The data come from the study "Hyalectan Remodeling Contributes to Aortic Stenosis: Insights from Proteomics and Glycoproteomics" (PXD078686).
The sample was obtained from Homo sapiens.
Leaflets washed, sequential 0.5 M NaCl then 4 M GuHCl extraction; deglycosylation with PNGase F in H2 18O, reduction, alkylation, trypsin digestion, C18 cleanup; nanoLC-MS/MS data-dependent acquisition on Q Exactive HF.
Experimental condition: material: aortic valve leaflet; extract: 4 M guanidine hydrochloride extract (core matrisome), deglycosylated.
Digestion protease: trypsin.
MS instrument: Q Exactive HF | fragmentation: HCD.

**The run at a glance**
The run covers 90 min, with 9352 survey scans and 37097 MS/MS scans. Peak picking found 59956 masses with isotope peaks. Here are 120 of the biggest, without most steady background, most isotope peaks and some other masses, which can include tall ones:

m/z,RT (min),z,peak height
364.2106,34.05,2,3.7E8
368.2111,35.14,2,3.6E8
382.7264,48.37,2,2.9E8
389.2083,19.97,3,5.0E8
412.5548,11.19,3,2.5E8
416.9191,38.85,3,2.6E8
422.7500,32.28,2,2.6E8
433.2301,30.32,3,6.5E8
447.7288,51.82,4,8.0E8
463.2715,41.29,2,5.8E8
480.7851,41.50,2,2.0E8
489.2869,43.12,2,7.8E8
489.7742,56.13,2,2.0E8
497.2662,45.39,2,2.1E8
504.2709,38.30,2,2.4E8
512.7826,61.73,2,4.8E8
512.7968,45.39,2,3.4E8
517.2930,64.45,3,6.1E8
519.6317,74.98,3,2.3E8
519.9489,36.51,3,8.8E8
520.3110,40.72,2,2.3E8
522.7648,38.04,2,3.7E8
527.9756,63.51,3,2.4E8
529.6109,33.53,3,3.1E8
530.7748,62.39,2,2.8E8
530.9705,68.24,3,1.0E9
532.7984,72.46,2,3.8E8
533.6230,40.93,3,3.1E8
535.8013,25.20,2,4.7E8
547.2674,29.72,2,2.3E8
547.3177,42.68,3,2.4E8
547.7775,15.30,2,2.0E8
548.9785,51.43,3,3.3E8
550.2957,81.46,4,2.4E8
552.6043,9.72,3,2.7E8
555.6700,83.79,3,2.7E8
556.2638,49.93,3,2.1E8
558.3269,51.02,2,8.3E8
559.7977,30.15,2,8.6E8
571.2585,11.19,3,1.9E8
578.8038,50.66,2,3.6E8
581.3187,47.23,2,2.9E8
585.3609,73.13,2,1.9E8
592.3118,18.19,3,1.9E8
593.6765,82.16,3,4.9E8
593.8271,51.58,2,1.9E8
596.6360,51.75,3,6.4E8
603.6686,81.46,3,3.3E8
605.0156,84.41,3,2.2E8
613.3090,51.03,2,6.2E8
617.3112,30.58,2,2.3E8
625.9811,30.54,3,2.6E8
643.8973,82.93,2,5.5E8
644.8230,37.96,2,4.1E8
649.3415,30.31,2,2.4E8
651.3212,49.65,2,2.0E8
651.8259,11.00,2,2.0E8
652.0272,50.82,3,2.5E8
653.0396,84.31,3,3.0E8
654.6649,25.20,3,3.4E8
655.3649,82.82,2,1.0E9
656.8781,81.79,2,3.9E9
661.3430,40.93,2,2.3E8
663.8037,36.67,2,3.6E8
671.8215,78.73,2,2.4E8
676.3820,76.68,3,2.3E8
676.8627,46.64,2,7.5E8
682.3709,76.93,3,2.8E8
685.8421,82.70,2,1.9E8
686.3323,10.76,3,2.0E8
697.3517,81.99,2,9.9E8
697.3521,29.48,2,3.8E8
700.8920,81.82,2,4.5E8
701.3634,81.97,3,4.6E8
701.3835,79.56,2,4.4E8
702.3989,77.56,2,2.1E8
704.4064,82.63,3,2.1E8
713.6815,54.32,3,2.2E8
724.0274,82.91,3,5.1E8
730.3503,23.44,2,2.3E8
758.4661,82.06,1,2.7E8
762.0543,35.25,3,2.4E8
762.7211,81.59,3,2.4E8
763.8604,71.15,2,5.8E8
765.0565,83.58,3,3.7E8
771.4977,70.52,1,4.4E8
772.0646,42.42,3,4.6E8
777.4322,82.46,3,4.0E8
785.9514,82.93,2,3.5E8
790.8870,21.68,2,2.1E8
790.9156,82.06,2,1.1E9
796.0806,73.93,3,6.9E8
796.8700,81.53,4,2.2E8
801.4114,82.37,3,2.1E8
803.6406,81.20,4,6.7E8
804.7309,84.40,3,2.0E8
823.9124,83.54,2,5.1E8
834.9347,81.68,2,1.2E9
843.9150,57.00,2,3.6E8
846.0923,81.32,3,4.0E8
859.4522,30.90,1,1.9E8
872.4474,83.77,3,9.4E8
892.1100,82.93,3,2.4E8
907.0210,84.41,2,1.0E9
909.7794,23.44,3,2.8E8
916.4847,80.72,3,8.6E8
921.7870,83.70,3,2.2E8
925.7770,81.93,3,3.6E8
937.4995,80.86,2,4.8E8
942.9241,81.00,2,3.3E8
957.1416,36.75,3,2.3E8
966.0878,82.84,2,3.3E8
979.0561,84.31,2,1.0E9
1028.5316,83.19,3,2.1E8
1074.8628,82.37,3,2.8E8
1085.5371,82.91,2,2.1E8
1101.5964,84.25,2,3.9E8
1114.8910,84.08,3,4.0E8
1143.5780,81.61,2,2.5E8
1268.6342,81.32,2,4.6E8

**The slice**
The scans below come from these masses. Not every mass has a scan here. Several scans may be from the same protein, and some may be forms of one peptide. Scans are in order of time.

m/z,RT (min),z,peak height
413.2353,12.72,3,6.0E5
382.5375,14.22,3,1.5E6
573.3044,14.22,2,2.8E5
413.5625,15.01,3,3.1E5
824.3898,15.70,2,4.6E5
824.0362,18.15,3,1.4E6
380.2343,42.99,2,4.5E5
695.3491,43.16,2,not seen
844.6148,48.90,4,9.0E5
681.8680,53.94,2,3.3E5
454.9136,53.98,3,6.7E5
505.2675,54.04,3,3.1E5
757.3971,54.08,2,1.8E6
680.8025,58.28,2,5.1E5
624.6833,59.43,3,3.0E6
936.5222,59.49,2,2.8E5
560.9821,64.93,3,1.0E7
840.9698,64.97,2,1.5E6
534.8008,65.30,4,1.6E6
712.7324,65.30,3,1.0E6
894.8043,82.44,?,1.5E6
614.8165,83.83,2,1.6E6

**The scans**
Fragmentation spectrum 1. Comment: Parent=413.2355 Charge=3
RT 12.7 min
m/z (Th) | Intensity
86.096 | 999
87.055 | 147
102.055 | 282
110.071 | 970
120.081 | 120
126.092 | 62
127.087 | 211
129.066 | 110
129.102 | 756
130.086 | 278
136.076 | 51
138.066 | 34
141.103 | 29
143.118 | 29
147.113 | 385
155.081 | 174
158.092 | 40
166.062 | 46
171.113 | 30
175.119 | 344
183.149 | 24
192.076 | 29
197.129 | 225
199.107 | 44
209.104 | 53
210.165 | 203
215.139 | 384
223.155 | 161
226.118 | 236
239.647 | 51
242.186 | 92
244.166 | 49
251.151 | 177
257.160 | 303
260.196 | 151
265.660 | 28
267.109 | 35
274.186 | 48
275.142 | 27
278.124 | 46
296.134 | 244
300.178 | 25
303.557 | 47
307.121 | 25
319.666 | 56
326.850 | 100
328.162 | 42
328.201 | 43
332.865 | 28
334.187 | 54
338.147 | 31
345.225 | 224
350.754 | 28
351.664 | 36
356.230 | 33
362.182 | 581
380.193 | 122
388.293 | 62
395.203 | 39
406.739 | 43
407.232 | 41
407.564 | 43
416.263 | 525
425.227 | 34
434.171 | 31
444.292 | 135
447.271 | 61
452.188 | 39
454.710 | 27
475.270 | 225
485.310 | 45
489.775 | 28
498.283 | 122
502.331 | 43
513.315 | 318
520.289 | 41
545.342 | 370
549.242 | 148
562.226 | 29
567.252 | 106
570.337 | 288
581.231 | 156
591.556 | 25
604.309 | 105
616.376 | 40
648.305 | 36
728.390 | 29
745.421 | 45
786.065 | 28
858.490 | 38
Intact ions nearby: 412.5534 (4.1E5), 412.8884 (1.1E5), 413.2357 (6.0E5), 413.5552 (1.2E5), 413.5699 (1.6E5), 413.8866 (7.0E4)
Rank 1: EIHLENNKLK (99%)
Protein: Asporin (ASPN, Q9BXN1)
Peak annotations: [(86.096, "immonium L/I"), (87.055, "immonium N"), (102.055, "a1"), (110.071, "immonium H"), (129.102, "y1-H2O"), (130.086, "y1-NH3"), (147.113, "y1"), (215.139, "a2"), (223.155, "IH-CO internal"), (242.186, "y2-H2O"), (251.151, "IH internal"), (260.196, "y2"), (300.178, "y5-NH3++"), (356.230, "NKL internal"), (362.182, "b3-H2O"), (380.193, "b3"), (388.293, "y3"), (407.232, "precursor-H2O+++"), (407.564, "precursor-NH3+++"), (475.270, "b4-H2O"), (485.310, "y4-NH3"), (489.775, "y8-NH3++"), (498.283, "y8++"), (502.331, "y4"), (604.309, "b5-H2O"), (616.376, "y5"), (728.390, "y6-NH3"), (745.421, "y6"), (858.490, "y7")]

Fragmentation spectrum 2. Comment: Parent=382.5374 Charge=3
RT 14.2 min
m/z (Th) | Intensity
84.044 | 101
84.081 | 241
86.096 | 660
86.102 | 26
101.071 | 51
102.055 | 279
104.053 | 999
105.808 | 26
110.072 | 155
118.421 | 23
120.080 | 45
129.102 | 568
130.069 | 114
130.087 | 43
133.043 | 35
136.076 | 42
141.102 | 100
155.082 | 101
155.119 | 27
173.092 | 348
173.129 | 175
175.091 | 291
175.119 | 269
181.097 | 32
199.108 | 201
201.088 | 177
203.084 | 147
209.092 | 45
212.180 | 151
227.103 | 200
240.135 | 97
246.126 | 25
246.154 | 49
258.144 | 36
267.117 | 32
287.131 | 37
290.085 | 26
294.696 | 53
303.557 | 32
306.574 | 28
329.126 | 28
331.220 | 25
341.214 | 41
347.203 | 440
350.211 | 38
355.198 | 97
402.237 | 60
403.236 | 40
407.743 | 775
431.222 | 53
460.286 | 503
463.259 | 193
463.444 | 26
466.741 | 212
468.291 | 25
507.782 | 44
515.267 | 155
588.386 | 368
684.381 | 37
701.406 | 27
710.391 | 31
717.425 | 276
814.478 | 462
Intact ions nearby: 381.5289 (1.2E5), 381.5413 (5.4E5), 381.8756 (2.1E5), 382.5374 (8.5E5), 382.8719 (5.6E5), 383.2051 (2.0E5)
Rank 1: MAEPEKLTAR (99%)
Protein: Sushi repeat-containing protein SRPX2 (SRPX2, O60687)
Peak annotations: [(84.044, "immonium E-H2O"), (84.081, "immonium K-NH3"), (86.096, "immonium L/I"), (102.055, "immonium E"), (104.053, "immonium M"), (155.082, "TA-H2O internal"), (173.092, "TA internal"), (175.091, "a2"), (175.119, "y1"), (199.108, "EP-CO internal"), (201.088, "AE internal"), (203.084, "b2"), (209.092, "EP-H2O internal"), (227.103, "EP internal"), (240.135, "EK-H2O internal"), (246.154, "y2"), (258.144, "EK internal"), (294.696, "y5++"), (347.203, "y3"), (350.211, "y6-H2O++"), (355.198, "PEK internal"), (407.743, "y7++"), (460.286, "y4"), (463.259, "y8-H2O++"), (507.782, "y9++"), (588.386, "y5"), (717.425, "y6"), (814.478, "y7")]

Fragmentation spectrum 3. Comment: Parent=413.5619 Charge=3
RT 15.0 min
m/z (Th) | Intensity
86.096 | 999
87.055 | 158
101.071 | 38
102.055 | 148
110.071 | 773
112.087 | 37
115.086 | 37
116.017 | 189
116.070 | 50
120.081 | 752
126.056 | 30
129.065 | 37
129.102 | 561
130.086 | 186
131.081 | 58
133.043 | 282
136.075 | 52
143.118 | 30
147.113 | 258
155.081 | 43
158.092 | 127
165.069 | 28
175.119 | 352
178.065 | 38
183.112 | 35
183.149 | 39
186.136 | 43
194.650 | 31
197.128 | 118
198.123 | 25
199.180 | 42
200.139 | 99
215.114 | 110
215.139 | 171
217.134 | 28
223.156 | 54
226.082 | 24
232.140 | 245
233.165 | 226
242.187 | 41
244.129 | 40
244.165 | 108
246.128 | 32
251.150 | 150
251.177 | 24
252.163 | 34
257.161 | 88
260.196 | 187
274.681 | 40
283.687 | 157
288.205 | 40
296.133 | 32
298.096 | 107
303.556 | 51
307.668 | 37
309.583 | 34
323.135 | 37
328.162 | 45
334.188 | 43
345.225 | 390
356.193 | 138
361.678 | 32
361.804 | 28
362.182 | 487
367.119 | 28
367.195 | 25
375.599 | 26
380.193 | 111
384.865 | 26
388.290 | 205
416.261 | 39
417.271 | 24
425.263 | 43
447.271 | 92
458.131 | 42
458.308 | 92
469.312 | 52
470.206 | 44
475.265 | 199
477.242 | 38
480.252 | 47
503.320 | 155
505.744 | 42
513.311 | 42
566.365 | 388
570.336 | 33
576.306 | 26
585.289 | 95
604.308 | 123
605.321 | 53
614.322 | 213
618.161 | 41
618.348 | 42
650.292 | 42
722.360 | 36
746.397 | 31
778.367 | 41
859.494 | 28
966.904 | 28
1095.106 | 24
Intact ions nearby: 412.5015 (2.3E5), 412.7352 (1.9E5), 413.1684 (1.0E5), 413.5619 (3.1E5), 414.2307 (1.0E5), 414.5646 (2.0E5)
Against scan 1, this peptide measures about 0.98 Da heavier. Recurring here: scan 1's b3, y1, y2 and y3. Moved by the same mass: that scan's y4 to 503.320, y6 to 746.397.
Rank 1: EIHLENN[Deamidated]KLK (98%)
Protein: Asporin (ASPN, Q9BXN1)
Peak annotations: [(86.096, "immonium L/I"), (87.055, "immonium N"), (102.055, "a1"), (110.071, "immonium H"), (129.102, "y1-H2O"), (130.086, "y1-NH3"), (147.113, "y1"), (186.136, "y3-NH3++"), (194.650, "y3++"), (215.139, "a2"), (242.187, "y2-H2O"), (252.163, "y4++"), (260.196, "y2"), (362.182, "b3-H2O"), (380.193, "b3"), (388.290, "y3"), (475.265, "b4-H2O"), (503.320, "y4"), (604.308, "b5-H2O"), (746.397, "y6"), (859.494, "y7")]

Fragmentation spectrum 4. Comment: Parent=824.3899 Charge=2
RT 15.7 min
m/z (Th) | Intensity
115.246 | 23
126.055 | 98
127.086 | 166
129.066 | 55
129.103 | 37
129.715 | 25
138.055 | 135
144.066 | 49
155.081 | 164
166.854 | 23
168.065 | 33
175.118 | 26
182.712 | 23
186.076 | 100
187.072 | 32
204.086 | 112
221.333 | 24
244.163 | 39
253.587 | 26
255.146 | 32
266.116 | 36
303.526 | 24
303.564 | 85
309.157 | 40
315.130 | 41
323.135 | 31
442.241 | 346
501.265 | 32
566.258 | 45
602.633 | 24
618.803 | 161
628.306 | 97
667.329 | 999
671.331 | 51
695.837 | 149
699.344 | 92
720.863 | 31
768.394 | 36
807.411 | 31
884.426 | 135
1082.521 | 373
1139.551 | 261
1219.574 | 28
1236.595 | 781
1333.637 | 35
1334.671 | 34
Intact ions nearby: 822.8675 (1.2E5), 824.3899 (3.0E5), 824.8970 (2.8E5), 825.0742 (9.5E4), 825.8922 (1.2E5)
Rank 1: GAEGPPGPTGQAGEP[Oxidation]GPR (70%)
Protein: Collagen alpha-3(V) chain (COL5A3, P25940), if the peptide is right
Peak annotations: [(127.086, "GP-CO internal"), (129.066, "b2"), (155.081, "GP internal"), (175.118, "y1"), (187.072, "EG internal"), (255.146, "y2-NH3"), (309.157, "GPPG internal"), (315.130, "b4"), (442.241, "y4"), (566.258, "b7"), (618.803, "y13++"), (628.306, "y6"), (667.329, "y14++"), (695.837, "y15++"), (699.344, "y7"), (884.426, "y9"), (1082.521, "y11"), (1139.551, "y12"), (1219.574, "y13-NH3"), (1236.595, "y13"), (1333.637, "y14")]

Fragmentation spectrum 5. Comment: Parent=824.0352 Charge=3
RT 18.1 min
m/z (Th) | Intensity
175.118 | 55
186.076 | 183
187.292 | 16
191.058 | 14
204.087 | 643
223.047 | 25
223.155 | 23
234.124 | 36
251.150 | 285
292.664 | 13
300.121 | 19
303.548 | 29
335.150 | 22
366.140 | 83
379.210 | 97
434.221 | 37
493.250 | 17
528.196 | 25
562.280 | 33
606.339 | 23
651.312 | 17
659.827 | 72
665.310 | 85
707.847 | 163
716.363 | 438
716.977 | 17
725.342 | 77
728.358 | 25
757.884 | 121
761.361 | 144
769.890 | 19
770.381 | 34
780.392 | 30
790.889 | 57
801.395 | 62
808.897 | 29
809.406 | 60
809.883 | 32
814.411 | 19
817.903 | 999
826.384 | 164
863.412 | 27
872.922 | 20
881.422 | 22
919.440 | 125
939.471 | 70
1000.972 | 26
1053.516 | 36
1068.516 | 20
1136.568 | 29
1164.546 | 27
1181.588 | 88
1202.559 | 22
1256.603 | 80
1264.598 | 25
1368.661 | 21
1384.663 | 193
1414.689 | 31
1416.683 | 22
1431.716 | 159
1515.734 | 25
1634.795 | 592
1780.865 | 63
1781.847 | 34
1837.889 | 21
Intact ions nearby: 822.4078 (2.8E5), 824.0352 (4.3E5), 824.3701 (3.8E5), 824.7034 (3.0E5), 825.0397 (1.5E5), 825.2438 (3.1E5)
Rank 1: IHQN[Glycan:HexNAc2Hex3Fuc1]ITYQVC[Carbamidomethyl]R (90%)
Protein: Nidogen-2 (NID2, Q14112)
Peak annotations: [(175.118, "y1"), (186.076, "HexNAc-H2O oxonium"), (204.087, "HexNAc oxonium"), (223.155, "a2"), (251.150, "b2"), (335.150, "y2"), (366.140, "HexHexNAc oxonium"), (379.210, "b3"), (434.221, "y3"), (493.250, "b4"), (528.196, "Hex2HexNAc oxonium"), (562.280, "y4"), (606.339, "b5"), (651.312, "y10-NH3++"), (659.827, "y10++"), (716.363, "Y0++"), (725.342, "y5"), (817.903, "Y1++"), (826.384, "y6"), (919.440, "Y2++"), (939.471, "y7"), (1053.516, "y8"), (1164.546, "y9-NH3"), (1181.588, "y9"), (1431.716, "Y0"), (1634.795, "Y1"), (1780.865, "Y1+Fuc"), (1837.889, "Y2")]

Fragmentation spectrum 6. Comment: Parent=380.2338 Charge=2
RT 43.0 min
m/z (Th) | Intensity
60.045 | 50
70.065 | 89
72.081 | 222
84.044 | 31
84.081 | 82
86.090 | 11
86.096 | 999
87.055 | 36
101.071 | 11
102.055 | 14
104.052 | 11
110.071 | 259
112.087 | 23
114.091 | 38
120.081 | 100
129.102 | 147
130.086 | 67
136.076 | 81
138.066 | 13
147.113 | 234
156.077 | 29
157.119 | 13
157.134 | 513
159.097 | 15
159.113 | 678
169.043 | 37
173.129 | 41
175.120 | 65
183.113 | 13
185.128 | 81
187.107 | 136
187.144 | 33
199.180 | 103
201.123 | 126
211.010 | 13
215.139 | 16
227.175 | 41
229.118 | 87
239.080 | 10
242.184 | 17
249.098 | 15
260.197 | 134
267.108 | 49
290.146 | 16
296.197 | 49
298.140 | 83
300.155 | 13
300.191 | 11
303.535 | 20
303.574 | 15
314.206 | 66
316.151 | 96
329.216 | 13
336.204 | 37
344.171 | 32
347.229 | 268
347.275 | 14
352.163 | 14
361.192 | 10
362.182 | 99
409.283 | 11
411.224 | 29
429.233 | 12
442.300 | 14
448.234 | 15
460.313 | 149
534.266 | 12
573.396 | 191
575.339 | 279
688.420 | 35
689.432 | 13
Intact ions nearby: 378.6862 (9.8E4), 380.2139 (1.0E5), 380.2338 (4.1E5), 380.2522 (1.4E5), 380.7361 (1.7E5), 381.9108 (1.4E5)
Rank 1: ALDLSLK (99%)
Protein: Inter-alpha-trypsin inhibitor heavy chain H3 (ITIH3, Q06033) (or a close relative)
Peak annotations: [(60.045, "immonium S"), (84.081, "immonium K-NH3"), (86.096, "immonium L/I"), (129.102, "y1-H2O"), (130.086, "y1-NH3"), (147.113, "y1"), (157.134, "a2"), (173.129, "LS-CO internal"), (183.113, "LS-H2O internal"), (185.128, "b2"), (201.123, "LS internal"), (229.118, "LD internal"), (242.184, "y2-H2O"), (260.197, "y2"), (296.197, "LSL-H2O internal"), (298.140, "DLS-H2O internal"), (300.155, "b3"), (314.206, "LSL internal"), (316.151, "DLS internal"), (329.216, "y3-H2O"), (336.204, "y6-NH3++"), (347.229, "y3"), (429.233, "LDLS internal"), (442.300, "y4-H2O"), (460.313, "y4"), (575.339, "y5"), (688.420, "y6")]

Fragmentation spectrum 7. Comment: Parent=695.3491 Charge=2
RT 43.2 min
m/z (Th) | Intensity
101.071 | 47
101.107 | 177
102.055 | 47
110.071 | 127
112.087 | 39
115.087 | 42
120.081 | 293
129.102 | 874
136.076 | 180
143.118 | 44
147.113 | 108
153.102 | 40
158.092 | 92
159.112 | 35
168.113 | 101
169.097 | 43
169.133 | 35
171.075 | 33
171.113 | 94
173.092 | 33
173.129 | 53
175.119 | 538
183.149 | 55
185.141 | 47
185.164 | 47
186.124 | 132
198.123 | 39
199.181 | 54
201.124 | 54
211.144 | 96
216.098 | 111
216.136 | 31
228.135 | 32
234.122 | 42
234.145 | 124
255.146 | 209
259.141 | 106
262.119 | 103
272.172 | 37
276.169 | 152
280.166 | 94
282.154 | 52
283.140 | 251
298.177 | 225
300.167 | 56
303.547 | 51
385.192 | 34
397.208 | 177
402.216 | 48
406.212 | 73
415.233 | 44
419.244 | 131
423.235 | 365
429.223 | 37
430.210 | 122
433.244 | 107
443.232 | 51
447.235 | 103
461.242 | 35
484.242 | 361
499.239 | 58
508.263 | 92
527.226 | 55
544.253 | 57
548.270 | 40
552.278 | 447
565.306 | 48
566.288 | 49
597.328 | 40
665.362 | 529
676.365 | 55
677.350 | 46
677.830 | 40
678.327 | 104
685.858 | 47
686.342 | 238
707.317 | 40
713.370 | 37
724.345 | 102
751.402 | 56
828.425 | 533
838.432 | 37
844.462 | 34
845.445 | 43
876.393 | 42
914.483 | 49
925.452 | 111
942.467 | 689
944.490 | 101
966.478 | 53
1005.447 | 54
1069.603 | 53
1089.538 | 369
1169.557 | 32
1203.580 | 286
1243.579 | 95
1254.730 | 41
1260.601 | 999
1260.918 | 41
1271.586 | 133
Rank 1: no confident match

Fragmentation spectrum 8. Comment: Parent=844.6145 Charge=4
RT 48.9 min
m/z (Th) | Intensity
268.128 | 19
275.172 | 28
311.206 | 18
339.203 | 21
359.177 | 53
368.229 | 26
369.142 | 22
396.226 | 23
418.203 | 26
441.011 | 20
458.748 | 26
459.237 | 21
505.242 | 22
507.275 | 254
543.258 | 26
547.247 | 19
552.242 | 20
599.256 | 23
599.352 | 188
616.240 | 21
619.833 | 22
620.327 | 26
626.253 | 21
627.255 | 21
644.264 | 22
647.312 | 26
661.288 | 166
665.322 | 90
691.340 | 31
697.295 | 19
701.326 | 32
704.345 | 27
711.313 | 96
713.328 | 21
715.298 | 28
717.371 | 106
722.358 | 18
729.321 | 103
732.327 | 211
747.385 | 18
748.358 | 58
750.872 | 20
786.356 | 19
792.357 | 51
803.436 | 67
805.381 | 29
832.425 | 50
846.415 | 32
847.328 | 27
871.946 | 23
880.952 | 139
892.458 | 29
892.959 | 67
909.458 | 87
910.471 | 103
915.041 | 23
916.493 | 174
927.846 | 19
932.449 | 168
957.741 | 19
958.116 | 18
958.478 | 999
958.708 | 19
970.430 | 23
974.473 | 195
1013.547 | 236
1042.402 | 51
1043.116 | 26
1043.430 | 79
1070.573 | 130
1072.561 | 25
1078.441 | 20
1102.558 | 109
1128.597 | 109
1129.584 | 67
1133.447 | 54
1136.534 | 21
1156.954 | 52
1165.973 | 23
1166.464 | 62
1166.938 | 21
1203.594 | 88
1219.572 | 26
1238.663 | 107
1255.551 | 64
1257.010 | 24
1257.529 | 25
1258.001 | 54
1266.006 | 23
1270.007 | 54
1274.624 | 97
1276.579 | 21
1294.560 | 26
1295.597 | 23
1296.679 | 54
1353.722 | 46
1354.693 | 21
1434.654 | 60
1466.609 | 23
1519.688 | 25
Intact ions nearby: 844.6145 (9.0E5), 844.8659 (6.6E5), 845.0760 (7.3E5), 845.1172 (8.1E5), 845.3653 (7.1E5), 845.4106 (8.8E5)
Rank 1: unidentified

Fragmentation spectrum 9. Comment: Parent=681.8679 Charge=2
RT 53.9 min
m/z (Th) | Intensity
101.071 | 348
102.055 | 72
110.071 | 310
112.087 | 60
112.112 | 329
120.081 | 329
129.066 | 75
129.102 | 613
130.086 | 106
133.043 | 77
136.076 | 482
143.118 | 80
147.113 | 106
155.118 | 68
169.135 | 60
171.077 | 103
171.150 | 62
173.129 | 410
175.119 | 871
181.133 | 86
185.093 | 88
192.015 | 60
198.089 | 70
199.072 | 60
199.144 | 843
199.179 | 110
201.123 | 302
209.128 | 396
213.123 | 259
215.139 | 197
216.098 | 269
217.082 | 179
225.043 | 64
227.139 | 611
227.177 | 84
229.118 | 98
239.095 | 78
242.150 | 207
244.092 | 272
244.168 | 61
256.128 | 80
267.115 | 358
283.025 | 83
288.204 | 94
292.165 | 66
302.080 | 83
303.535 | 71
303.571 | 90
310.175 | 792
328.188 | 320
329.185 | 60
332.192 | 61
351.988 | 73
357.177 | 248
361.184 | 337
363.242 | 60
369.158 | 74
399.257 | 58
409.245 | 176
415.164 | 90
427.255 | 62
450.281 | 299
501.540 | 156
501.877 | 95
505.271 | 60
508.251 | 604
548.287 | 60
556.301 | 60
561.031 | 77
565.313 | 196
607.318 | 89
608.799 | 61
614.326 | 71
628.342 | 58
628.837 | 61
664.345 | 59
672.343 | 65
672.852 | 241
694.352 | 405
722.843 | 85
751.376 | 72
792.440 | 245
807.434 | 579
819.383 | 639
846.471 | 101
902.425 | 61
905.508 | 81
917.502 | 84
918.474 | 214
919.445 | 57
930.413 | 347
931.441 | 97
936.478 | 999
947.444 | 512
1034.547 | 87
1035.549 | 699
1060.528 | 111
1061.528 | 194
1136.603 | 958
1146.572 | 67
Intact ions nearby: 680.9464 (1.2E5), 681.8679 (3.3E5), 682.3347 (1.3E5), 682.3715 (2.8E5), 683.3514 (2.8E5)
Rank 1: [Delta:H(2)C(2)]-ISTVELEDFKR (90%)
Protein: Asporin (ASPN, Q9BXN1)
Peak annotations: [(102.055, "immonium E"), (112.087, "immonium R-NH3"), (112.112, "a1"), (120.081, "immonium F"), (173.129, "TV-CO internal"), (175.119, "y1"), (199.144, "a2"), (201.123, "TV internal"), (209.128, "b2-H2O"), (227.139, "b2"), (229.118, "VE internal"), (310.175, "b3-H2O"), (328.188, "b3"), (409.245, "b4-H2O"), (427.255, "b4"), (450.281, "y3"), (548.287, "y4-NH3"), (556.301, "b5"), (565.313, "y4"), (672.852, "precursor-H2O++"), (694.352, "y5"), (807.434, "y6"), (918.474, "y7-H2O"), (919.445, "y7-NH3"), (936.478, "y7"), (1035.549, "y8"), (1060.528, "b9"), (1136.603, "y9")]

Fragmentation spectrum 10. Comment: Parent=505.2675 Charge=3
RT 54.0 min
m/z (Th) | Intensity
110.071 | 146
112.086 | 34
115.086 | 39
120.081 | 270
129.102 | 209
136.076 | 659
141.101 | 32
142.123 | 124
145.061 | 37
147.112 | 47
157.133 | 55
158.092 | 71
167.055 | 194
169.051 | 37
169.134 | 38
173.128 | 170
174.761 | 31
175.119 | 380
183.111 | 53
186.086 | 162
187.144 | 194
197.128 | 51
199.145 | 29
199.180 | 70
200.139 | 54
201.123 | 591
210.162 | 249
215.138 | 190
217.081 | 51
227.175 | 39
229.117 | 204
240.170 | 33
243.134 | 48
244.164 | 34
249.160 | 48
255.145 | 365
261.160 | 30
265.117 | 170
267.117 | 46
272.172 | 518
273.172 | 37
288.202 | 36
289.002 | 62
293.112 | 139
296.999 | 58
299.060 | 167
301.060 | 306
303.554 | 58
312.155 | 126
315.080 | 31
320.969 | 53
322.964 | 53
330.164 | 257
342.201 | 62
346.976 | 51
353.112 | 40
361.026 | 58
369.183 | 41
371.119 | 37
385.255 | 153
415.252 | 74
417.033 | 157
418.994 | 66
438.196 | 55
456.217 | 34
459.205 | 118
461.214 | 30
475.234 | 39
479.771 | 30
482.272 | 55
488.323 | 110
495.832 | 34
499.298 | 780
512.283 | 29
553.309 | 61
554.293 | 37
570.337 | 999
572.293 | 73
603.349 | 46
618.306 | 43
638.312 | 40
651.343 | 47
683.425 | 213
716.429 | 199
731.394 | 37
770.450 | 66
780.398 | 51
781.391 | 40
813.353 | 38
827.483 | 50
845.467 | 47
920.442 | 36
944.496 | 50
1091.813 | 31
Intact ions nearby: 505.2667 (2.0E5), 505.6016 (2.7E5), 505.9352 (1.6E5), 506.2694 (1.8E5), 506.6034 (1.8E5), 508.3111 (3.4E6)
Rank 1: ITDIEN[Deamidated]GSLANIPR (90%)
Protein: Asporin (ASPN, Q9BXN1)
Peak annotations: [(112.086, "immonium R-NH3"), (145.061, "GS internal"), (158.092, "y1-NH3"), (173.128, "SL-CO internal"), (175.119, "y1"), (183.111, "SL-H2O internal"), (186.086, "AN internal"), (187.144, "a2"), (197.128, "b2-H2O"), (201.123, "SL internal"), (215.138, "b2"), (217.081, "TD internal"), (229.117, "DI internal"), (243.134, "IE internal"), (255.145, "y2-NH3"), (272.172, "y2"), (312.155, "b3-H2O"), (330.164, "b3"), (385.255, "y3"), (459.205, "TDIE internal"), (482.272, "y4-NH3"), (499.298, "y4"), (553.309, "y5-NH3"), (570.337, "y5"), (572.293, "b5"), (683.425, "y6"), (770.450, "y7"), (813.353, "b8-H2O"), (827.483, "y8")]

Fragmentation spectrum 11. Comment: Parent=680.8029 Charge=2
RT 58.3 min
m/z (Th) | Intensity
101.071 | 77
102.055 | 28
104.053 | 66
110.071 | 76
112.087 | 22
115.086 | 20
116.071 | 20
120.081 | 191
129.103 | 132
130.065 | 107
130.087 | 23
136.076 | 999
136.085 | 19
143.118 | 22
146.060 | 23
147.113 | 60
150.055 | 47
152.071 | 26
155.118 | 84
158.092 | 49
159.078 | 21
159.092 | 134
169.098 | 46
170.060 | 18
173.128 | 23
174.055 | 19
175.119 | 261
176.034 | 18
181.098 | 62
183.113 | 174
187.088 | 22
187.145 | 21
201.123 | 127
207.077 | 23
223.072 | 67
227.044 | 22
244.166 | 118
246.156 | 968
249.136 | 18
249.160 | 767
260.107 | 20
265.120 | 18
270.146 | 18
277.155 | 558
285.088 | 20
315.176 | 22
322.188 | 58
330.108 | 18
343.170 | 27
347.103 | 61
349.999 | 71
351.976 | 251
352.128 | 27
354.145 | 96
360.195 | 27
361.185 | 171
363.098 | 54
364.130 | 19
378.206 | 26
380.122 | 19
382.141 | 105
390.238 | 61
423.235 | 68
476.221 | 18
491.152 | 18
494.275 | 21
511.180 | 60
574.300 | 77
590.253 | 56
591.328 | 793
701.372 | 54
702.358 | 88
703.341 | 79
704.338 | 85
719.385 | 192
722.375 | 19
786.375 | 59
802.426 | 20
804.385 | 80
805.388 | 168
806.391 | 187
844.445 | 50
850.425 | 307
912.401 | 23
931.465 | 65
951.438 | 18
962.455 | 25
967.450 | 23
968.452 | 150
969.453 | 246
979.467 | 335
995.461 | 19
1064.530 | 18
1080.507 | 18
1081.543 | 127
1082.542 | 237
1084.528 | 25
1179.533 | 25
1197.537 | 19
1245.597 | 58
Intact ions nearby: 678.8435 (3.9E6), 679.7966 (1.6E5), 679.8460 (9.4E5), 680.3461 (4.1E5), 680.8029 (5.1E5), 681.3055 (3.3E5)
Rank 1: YW[Dioxidation]EMQPATFR (90%)
Protein: Asporin (ASPN, Q9BXN1)
Peak annotations: [(101.071, "immonium Q"), (102.055, "immonium E"), (104.053, "immonium M"), (112.087, "immonium R-NH3"), (120.081, "immonium F"), (136.076, "immonium Y"), (158.092, "y1-NH3"), (159.092, "immonium W"), (175.119, "y1"), (270.146, "PAT internal"), (322.188, "y2"), (354.145, "a2"), (360.195, "y6++"), (364.130, "b2-H2O"), (382.141, "b2"), (423.235, "y3"), (494.275, "y4"), (511.180, "b3"), (574.300, "y5-NH3"), (591.328, "y5"), (701.372, "y6-H2O"), (702.358, "y6-NH3"), (719.385, "y6"), (850.425, "y7"), (979.467, "y8"), (1179.533, "y9-H2O"), (1197.537, "y9")]

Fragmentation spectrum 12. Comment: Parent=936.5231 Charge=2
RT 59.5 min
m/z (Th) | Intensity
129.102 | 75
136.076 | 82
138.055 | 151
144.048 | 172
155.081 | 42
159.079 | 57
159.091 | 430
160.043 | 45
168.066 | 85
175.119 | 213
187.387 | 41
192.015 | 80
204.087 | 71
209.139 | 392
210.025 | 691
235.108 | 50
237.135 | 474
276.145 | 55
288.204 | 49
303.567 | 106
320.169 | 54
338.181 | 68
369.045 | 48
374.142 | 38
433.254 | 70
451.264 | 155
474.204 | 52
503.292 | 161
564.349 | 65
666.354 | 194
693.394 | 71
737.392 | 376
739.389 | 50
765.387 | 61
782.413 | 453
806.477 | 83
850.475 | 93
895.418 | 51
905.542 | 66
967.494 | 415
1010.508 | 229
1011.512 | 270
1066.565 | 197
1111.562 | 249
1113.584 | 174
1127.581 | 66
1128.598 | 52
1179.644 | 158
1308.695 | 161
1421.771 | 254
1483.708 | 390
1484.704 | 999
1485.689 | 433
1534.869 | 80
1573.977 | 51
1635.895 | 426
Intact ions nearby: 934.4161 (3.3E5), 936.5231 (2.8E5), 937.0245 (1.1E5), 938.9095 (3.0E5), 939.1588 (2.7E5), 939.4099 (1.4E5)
Rank 1: HVTIIELVGQPPQEVGR (99%)
Protein: Sushi repeat-containing protein SRPX2 (SRPX2, O60687)
Peak annotations: [(175.119, "y1"), (209.139, "a2"), (237.135, "b2"), (320.169, "b3-H2O"), (338.181, "b3"), (433.254, "b4-H2O"), (451.264, "b4"), (564.349, "b5"), (693.394, "b6"), (765.387, "y7-NH3"), (782.413, "y7"), (806.477, "b7"), (905.542, "b8"), (967.494, "y9"), (1066.565, "y10"), (1179.644, "y11"), (1308.695, "y12"), (1421.771, "y13"), (1534.869, "y14"), (1635.895, "y15")]

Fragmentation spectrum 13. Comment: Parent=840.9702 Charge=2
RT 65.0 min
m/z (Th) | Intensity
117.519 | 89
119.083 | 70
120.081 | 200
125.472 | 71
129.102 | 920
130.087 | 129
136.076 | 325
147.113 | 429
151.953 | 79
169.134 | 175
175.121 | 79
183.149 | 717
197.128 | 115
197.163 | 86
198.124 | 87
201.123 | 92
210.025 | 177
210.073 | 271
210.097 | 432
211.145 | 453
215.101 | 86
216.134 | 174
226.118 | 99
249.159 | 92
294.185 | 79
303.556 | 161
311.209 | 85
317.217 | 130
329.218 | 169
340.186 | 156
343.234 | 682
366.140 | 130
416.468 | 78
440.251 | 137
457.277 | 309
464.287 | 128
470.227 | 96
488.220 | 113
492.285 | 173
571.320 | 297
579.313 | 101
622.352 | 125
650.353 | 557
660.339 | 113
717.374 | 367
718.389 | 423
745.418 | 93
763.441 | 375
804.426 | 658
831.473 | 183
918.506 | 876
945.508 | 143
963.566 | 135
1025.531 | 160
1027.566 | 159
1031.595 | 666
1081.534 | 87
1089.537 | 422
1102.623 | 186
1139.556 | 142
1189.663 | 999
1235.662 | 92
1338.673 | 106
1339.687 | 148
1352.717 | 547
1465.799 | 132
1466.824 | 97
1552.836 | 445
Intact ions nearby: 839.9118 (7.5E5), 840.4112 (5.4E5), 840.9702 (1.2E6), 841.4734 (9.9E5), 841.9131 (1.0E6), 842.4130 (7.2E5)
Rank 1: KSLYSAISLFNNPVK (99%)
Protein: Asporin (ASPN, Q9BXN1)
Peak annotations: [(120.081, "immonium F"), (129.102, "y1-H2O"), (130.087, "y1-NH3"), (136.076, "immonium Y"), (147.113, "y1"), (169.134, "PV-CO internal"), (197.128, "PV internal"), (198.124, "b2-H2O"), (201.123, "SL internal"), (216.134, "b2"), (311.209, "b3-H2O"), (329.218, "b3"), (343.234, "y3"), (440.251, "y4-NH3"), (457.277, "y4"), (464.287, "a4"), (492.285, "b4"), (571.320, "y5"), (579.313, "b5"), (622.352, "a6"), (650.353, "b6"), (718.389, "y6"), (745.418, "b7-H2O"), (763.441, "b7"), (831.473, "y7"), (918.506, "y8"), (1031.595, "y9"), (1102.623, "y10"), (1189.663, "y11"), (1352.717, "y12"), (1465.799, "y13"), (1552.836, "y14")]

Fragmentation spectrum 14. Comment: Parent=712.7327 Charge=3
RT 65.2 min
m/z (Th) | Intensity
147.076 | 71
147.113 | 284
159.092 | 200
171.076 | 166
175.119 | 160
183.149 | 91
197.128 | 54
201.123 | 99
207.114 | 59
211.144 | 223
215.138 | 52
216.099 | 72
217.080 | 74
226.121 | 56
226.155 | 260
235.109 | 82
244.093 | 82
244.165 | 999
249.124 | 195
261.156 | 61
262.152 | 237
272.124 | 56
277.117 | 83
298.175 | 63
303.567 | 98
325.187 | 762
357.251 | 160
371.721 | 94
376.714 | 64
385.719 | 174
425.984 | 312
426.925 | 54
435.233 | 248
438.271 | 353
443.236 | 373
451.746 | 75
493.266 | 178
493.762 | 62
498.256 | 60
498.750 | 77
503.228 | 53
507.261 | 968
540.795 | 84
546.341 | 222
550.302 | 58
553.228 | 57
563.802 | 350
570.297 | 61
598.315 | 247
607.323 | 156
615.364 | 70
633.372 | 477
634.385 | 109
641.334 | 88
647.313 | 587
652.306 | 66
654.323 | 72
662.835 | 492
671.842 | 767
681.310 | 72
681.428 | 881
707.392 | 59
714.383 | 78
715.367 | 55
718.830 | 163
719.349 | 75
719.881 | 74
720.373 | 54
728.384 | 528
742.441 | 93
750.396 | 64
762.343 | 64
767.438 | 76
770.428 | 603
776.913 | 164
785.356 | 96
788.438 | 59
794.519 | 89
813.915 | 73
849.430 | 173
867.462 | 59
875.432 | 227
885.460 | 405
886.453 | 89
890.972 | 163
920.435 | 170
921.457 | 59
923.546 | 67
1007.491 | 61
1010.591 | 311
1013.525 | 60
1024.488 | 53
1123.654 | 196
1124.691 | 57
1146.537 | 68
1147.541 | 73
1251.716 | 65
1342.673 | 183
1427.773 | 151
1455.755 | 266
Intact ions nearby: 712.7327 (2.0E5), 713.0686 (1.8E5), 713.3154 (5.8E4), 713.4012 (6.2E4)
Rank 1: RLYLSHN[Deamidated]QLSEIPLNLPK (99%)
Protein: Asporin (ASPN, Q9BXN1)
Peak annotations: [(147.113, "y1"), (183.149, "IP-CO internal"), (201.123, "LS internal"), (211.144, "IP internal"), (216.099, "N[Deamidated]Q-CO internal"), (217.080, "SE internal"), (226.155, "y2-H2O"), (244.093, "N[Deamidated]Q internal"), (244.165, "y2"), (325.187, "PLN internal"), (357.251, "y3"), (376.714, "b6-H2O++"), (385.719, "b6++"), (438.271, "IPLN internal"), (443.236, "b7++"), (498.256, "b8-H2O++"), (498.750, "b8-NH3++"), (507.261, "b8++"), (546.341, "b4"), (563.802, "b9++"), (598.315, "b10-H2O++"), (607.323, "b10++"), (615.364, "b5-H2O"), (633.372, "b5"), (662.835, "b11-H2O++"), (671.842, "b11++"), (681.428, "y6"), (719.881, "b12-NH3++"), (728.384, "b12++"), (742.441, "a6"), (770.428, "b6"), (776.913, "b13++"), (794.519, "y7"), (867.462, "b7-H2O"), (885.460, "b7"), (923.546, "y8"), (1010.591, "y9"), (1013.525, "b8"), (1251.716, "y11"), (1342.673, "b11"), (1427.773, "a12"), (1455.755, "b12")]

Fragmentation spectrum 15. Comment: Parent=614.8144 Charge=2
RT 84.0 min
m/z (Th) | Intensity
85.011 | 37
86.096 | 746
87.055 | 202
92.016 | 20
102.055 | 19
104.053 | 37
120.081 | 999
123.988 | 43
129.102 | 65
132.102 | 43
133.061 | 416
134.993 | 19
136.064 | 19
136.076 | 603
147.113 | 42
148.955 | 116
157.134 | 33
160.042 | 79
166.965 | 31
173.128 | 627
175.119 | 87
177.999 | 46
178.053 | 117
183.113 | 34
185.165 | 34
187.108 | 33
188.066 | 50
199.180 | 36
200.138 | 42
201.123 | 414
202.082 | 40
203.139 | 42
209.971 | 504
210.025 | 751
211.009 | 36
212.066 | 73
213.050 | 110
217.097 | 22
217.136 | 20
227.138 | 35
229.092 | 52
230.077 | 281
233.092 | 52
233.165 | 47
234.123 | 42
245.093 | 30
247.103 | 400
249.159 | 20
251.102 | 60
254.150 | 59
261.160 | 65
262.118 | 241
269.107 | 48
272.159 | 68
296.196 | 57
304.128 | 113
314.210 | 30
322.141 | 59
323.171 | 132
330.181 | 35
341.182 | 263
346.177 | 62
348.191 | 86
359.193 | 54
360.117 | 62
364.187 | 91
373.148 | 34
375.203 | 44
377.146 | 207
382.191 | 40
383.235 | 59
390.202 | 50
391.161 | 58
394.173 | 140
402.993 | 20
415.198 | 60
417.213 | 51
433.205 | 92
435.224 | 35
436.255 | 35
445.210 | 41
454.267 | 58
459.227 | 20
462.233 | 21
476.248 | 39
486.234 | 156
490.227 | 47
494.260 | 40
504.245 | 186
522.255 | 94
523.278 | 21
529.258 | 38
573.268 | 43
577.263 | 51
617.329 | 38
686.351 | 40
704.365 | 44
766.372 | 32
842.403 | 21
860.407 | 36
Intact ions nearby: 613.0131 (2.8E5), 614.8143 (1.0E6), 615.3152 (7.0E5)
Rank 1: SLYSAISLFNN (99%)
Protein: Asporin (ASPN, Q9BXN1)
Peak annotations: [(86.096, "immonium L/I"), (87.055, "immonium N"), (120.081, "immonium F"), (133.061, "y1"), (136.076, "immonium Y"), (173.128, "a2"), (183.113, "b2-H2O"), (201.123, "b2"), (229.092, "y2-H2O"), (230.077, "y2-NH3"), (233.092, "YS-H2O internal"), (233.165, "LF-CO internal"), (234.123, "FN-CO internal"), (247.103, "y2"), (251.102, "YS internal"), (254.150, "SAI-H2O internal"), (261.160, "LF internal"), (262.118, "FN internal"), (272.159, "SAI internal"), (296.196, "ISL-H2O internal"), (304.128, "YSA-H2O internal"), (314.210, "ISL internal"), (322.141, "YSA internal"), (330.181, "SLF-H2O internal"), (346.177, "b3-H2O"), (348.191, "SLF internal"), (359.193, "SAIS internal"), (364.187, "b3"), (375.203, "LFN internal"), (377.146, "y3-NH3"), (394.173, "y3"), (433.205, "b4-H2O"), (435.224, "LYSA internal"), (462.233, "SLFN internal"), (490.227, "y4-NH3"), (494.260, "a5"), (504.245, "b5-H2O"), (522.255, "b5"), (577.263, "y5-NH3"), (617.329, "b6-H2O"), (704.365, "b7-H2O")]

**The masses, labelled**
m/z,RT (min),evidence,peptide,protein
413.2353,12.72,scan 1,EIHLENNKLK,ASPN
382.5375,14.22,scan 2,MAEPEKLTAR,SRPX2
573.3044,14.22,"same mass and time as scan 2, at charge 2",MAEPEKLTAR,SRPX2
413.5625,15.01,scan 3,EIHLENN[Deamidated]KLK,ASPN
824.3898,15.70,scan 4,GAEGPPGPTGQAGEP[Oxidation]GPR (uncertain),"COL5A3, if the peptide is right"
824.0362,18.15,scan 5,IHQN[Glycan:HexNAc2Hex3Fuc1]ITYQVC[Carbamidomethyl]R,NID2
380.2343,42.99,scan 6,ALDLSLK,ITIH3 (or a close relative)
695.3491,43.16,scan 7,unknown,-
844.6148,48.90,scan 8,unknown,-
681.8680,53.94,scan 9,[Delta:H(2)C(2)]-ISTVELEDFKR,ASPN
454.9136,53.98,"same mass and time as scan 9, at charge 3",[Delta:H(2)C(2)]-ISTVELEDFKR,ASPN
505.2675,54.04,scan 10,ITDIEN[Deamidated]GSLANIPR,ASPN
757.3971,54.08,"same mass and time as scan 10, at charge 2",ITDIEN[Deamidated]GSLANIPR,ASPN
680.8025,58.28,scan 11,YW[Dioxidation]EMQPATFR,ASPN
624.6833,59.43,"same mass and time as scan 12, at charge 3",HVTIIELVGQPPQEVGR,SRPX2
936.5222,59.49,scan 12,HVTIIELVGQPPQEVGR,SRPX2
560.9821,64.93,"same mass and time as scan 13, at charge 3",KSLYSAISLFNNPVK,ASPN
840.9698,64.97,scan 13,KSLYSAISLFNNPVK,ASPN
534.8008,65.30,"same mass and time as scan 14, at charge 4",RLYLSHN[Deamidated]QLSEIPLNLPK,ASPN
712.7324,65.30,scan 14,RLYLSHN[Deamidated]QLSEIPLNLPK,ASPN
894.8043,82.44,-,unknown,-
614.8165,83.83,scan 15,SLYSAISLFNN,ASPN

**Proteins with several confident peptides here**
- Scans 1, 3, 9, 10, 11, 13, 14 and 15: 7 peptides of Asporin (ASPN, Q9BXN1). These scans cover residues 154-171, 253-263, 277-290, 293-302 and 341-365 of its 380 residues.
- Scans 2 and 12: 2 peptides of Sushi repeat-containing protein SRPX2 (SRPX2, O60687). These scans cover residues 193-202 and 375-391 of its 465 residues.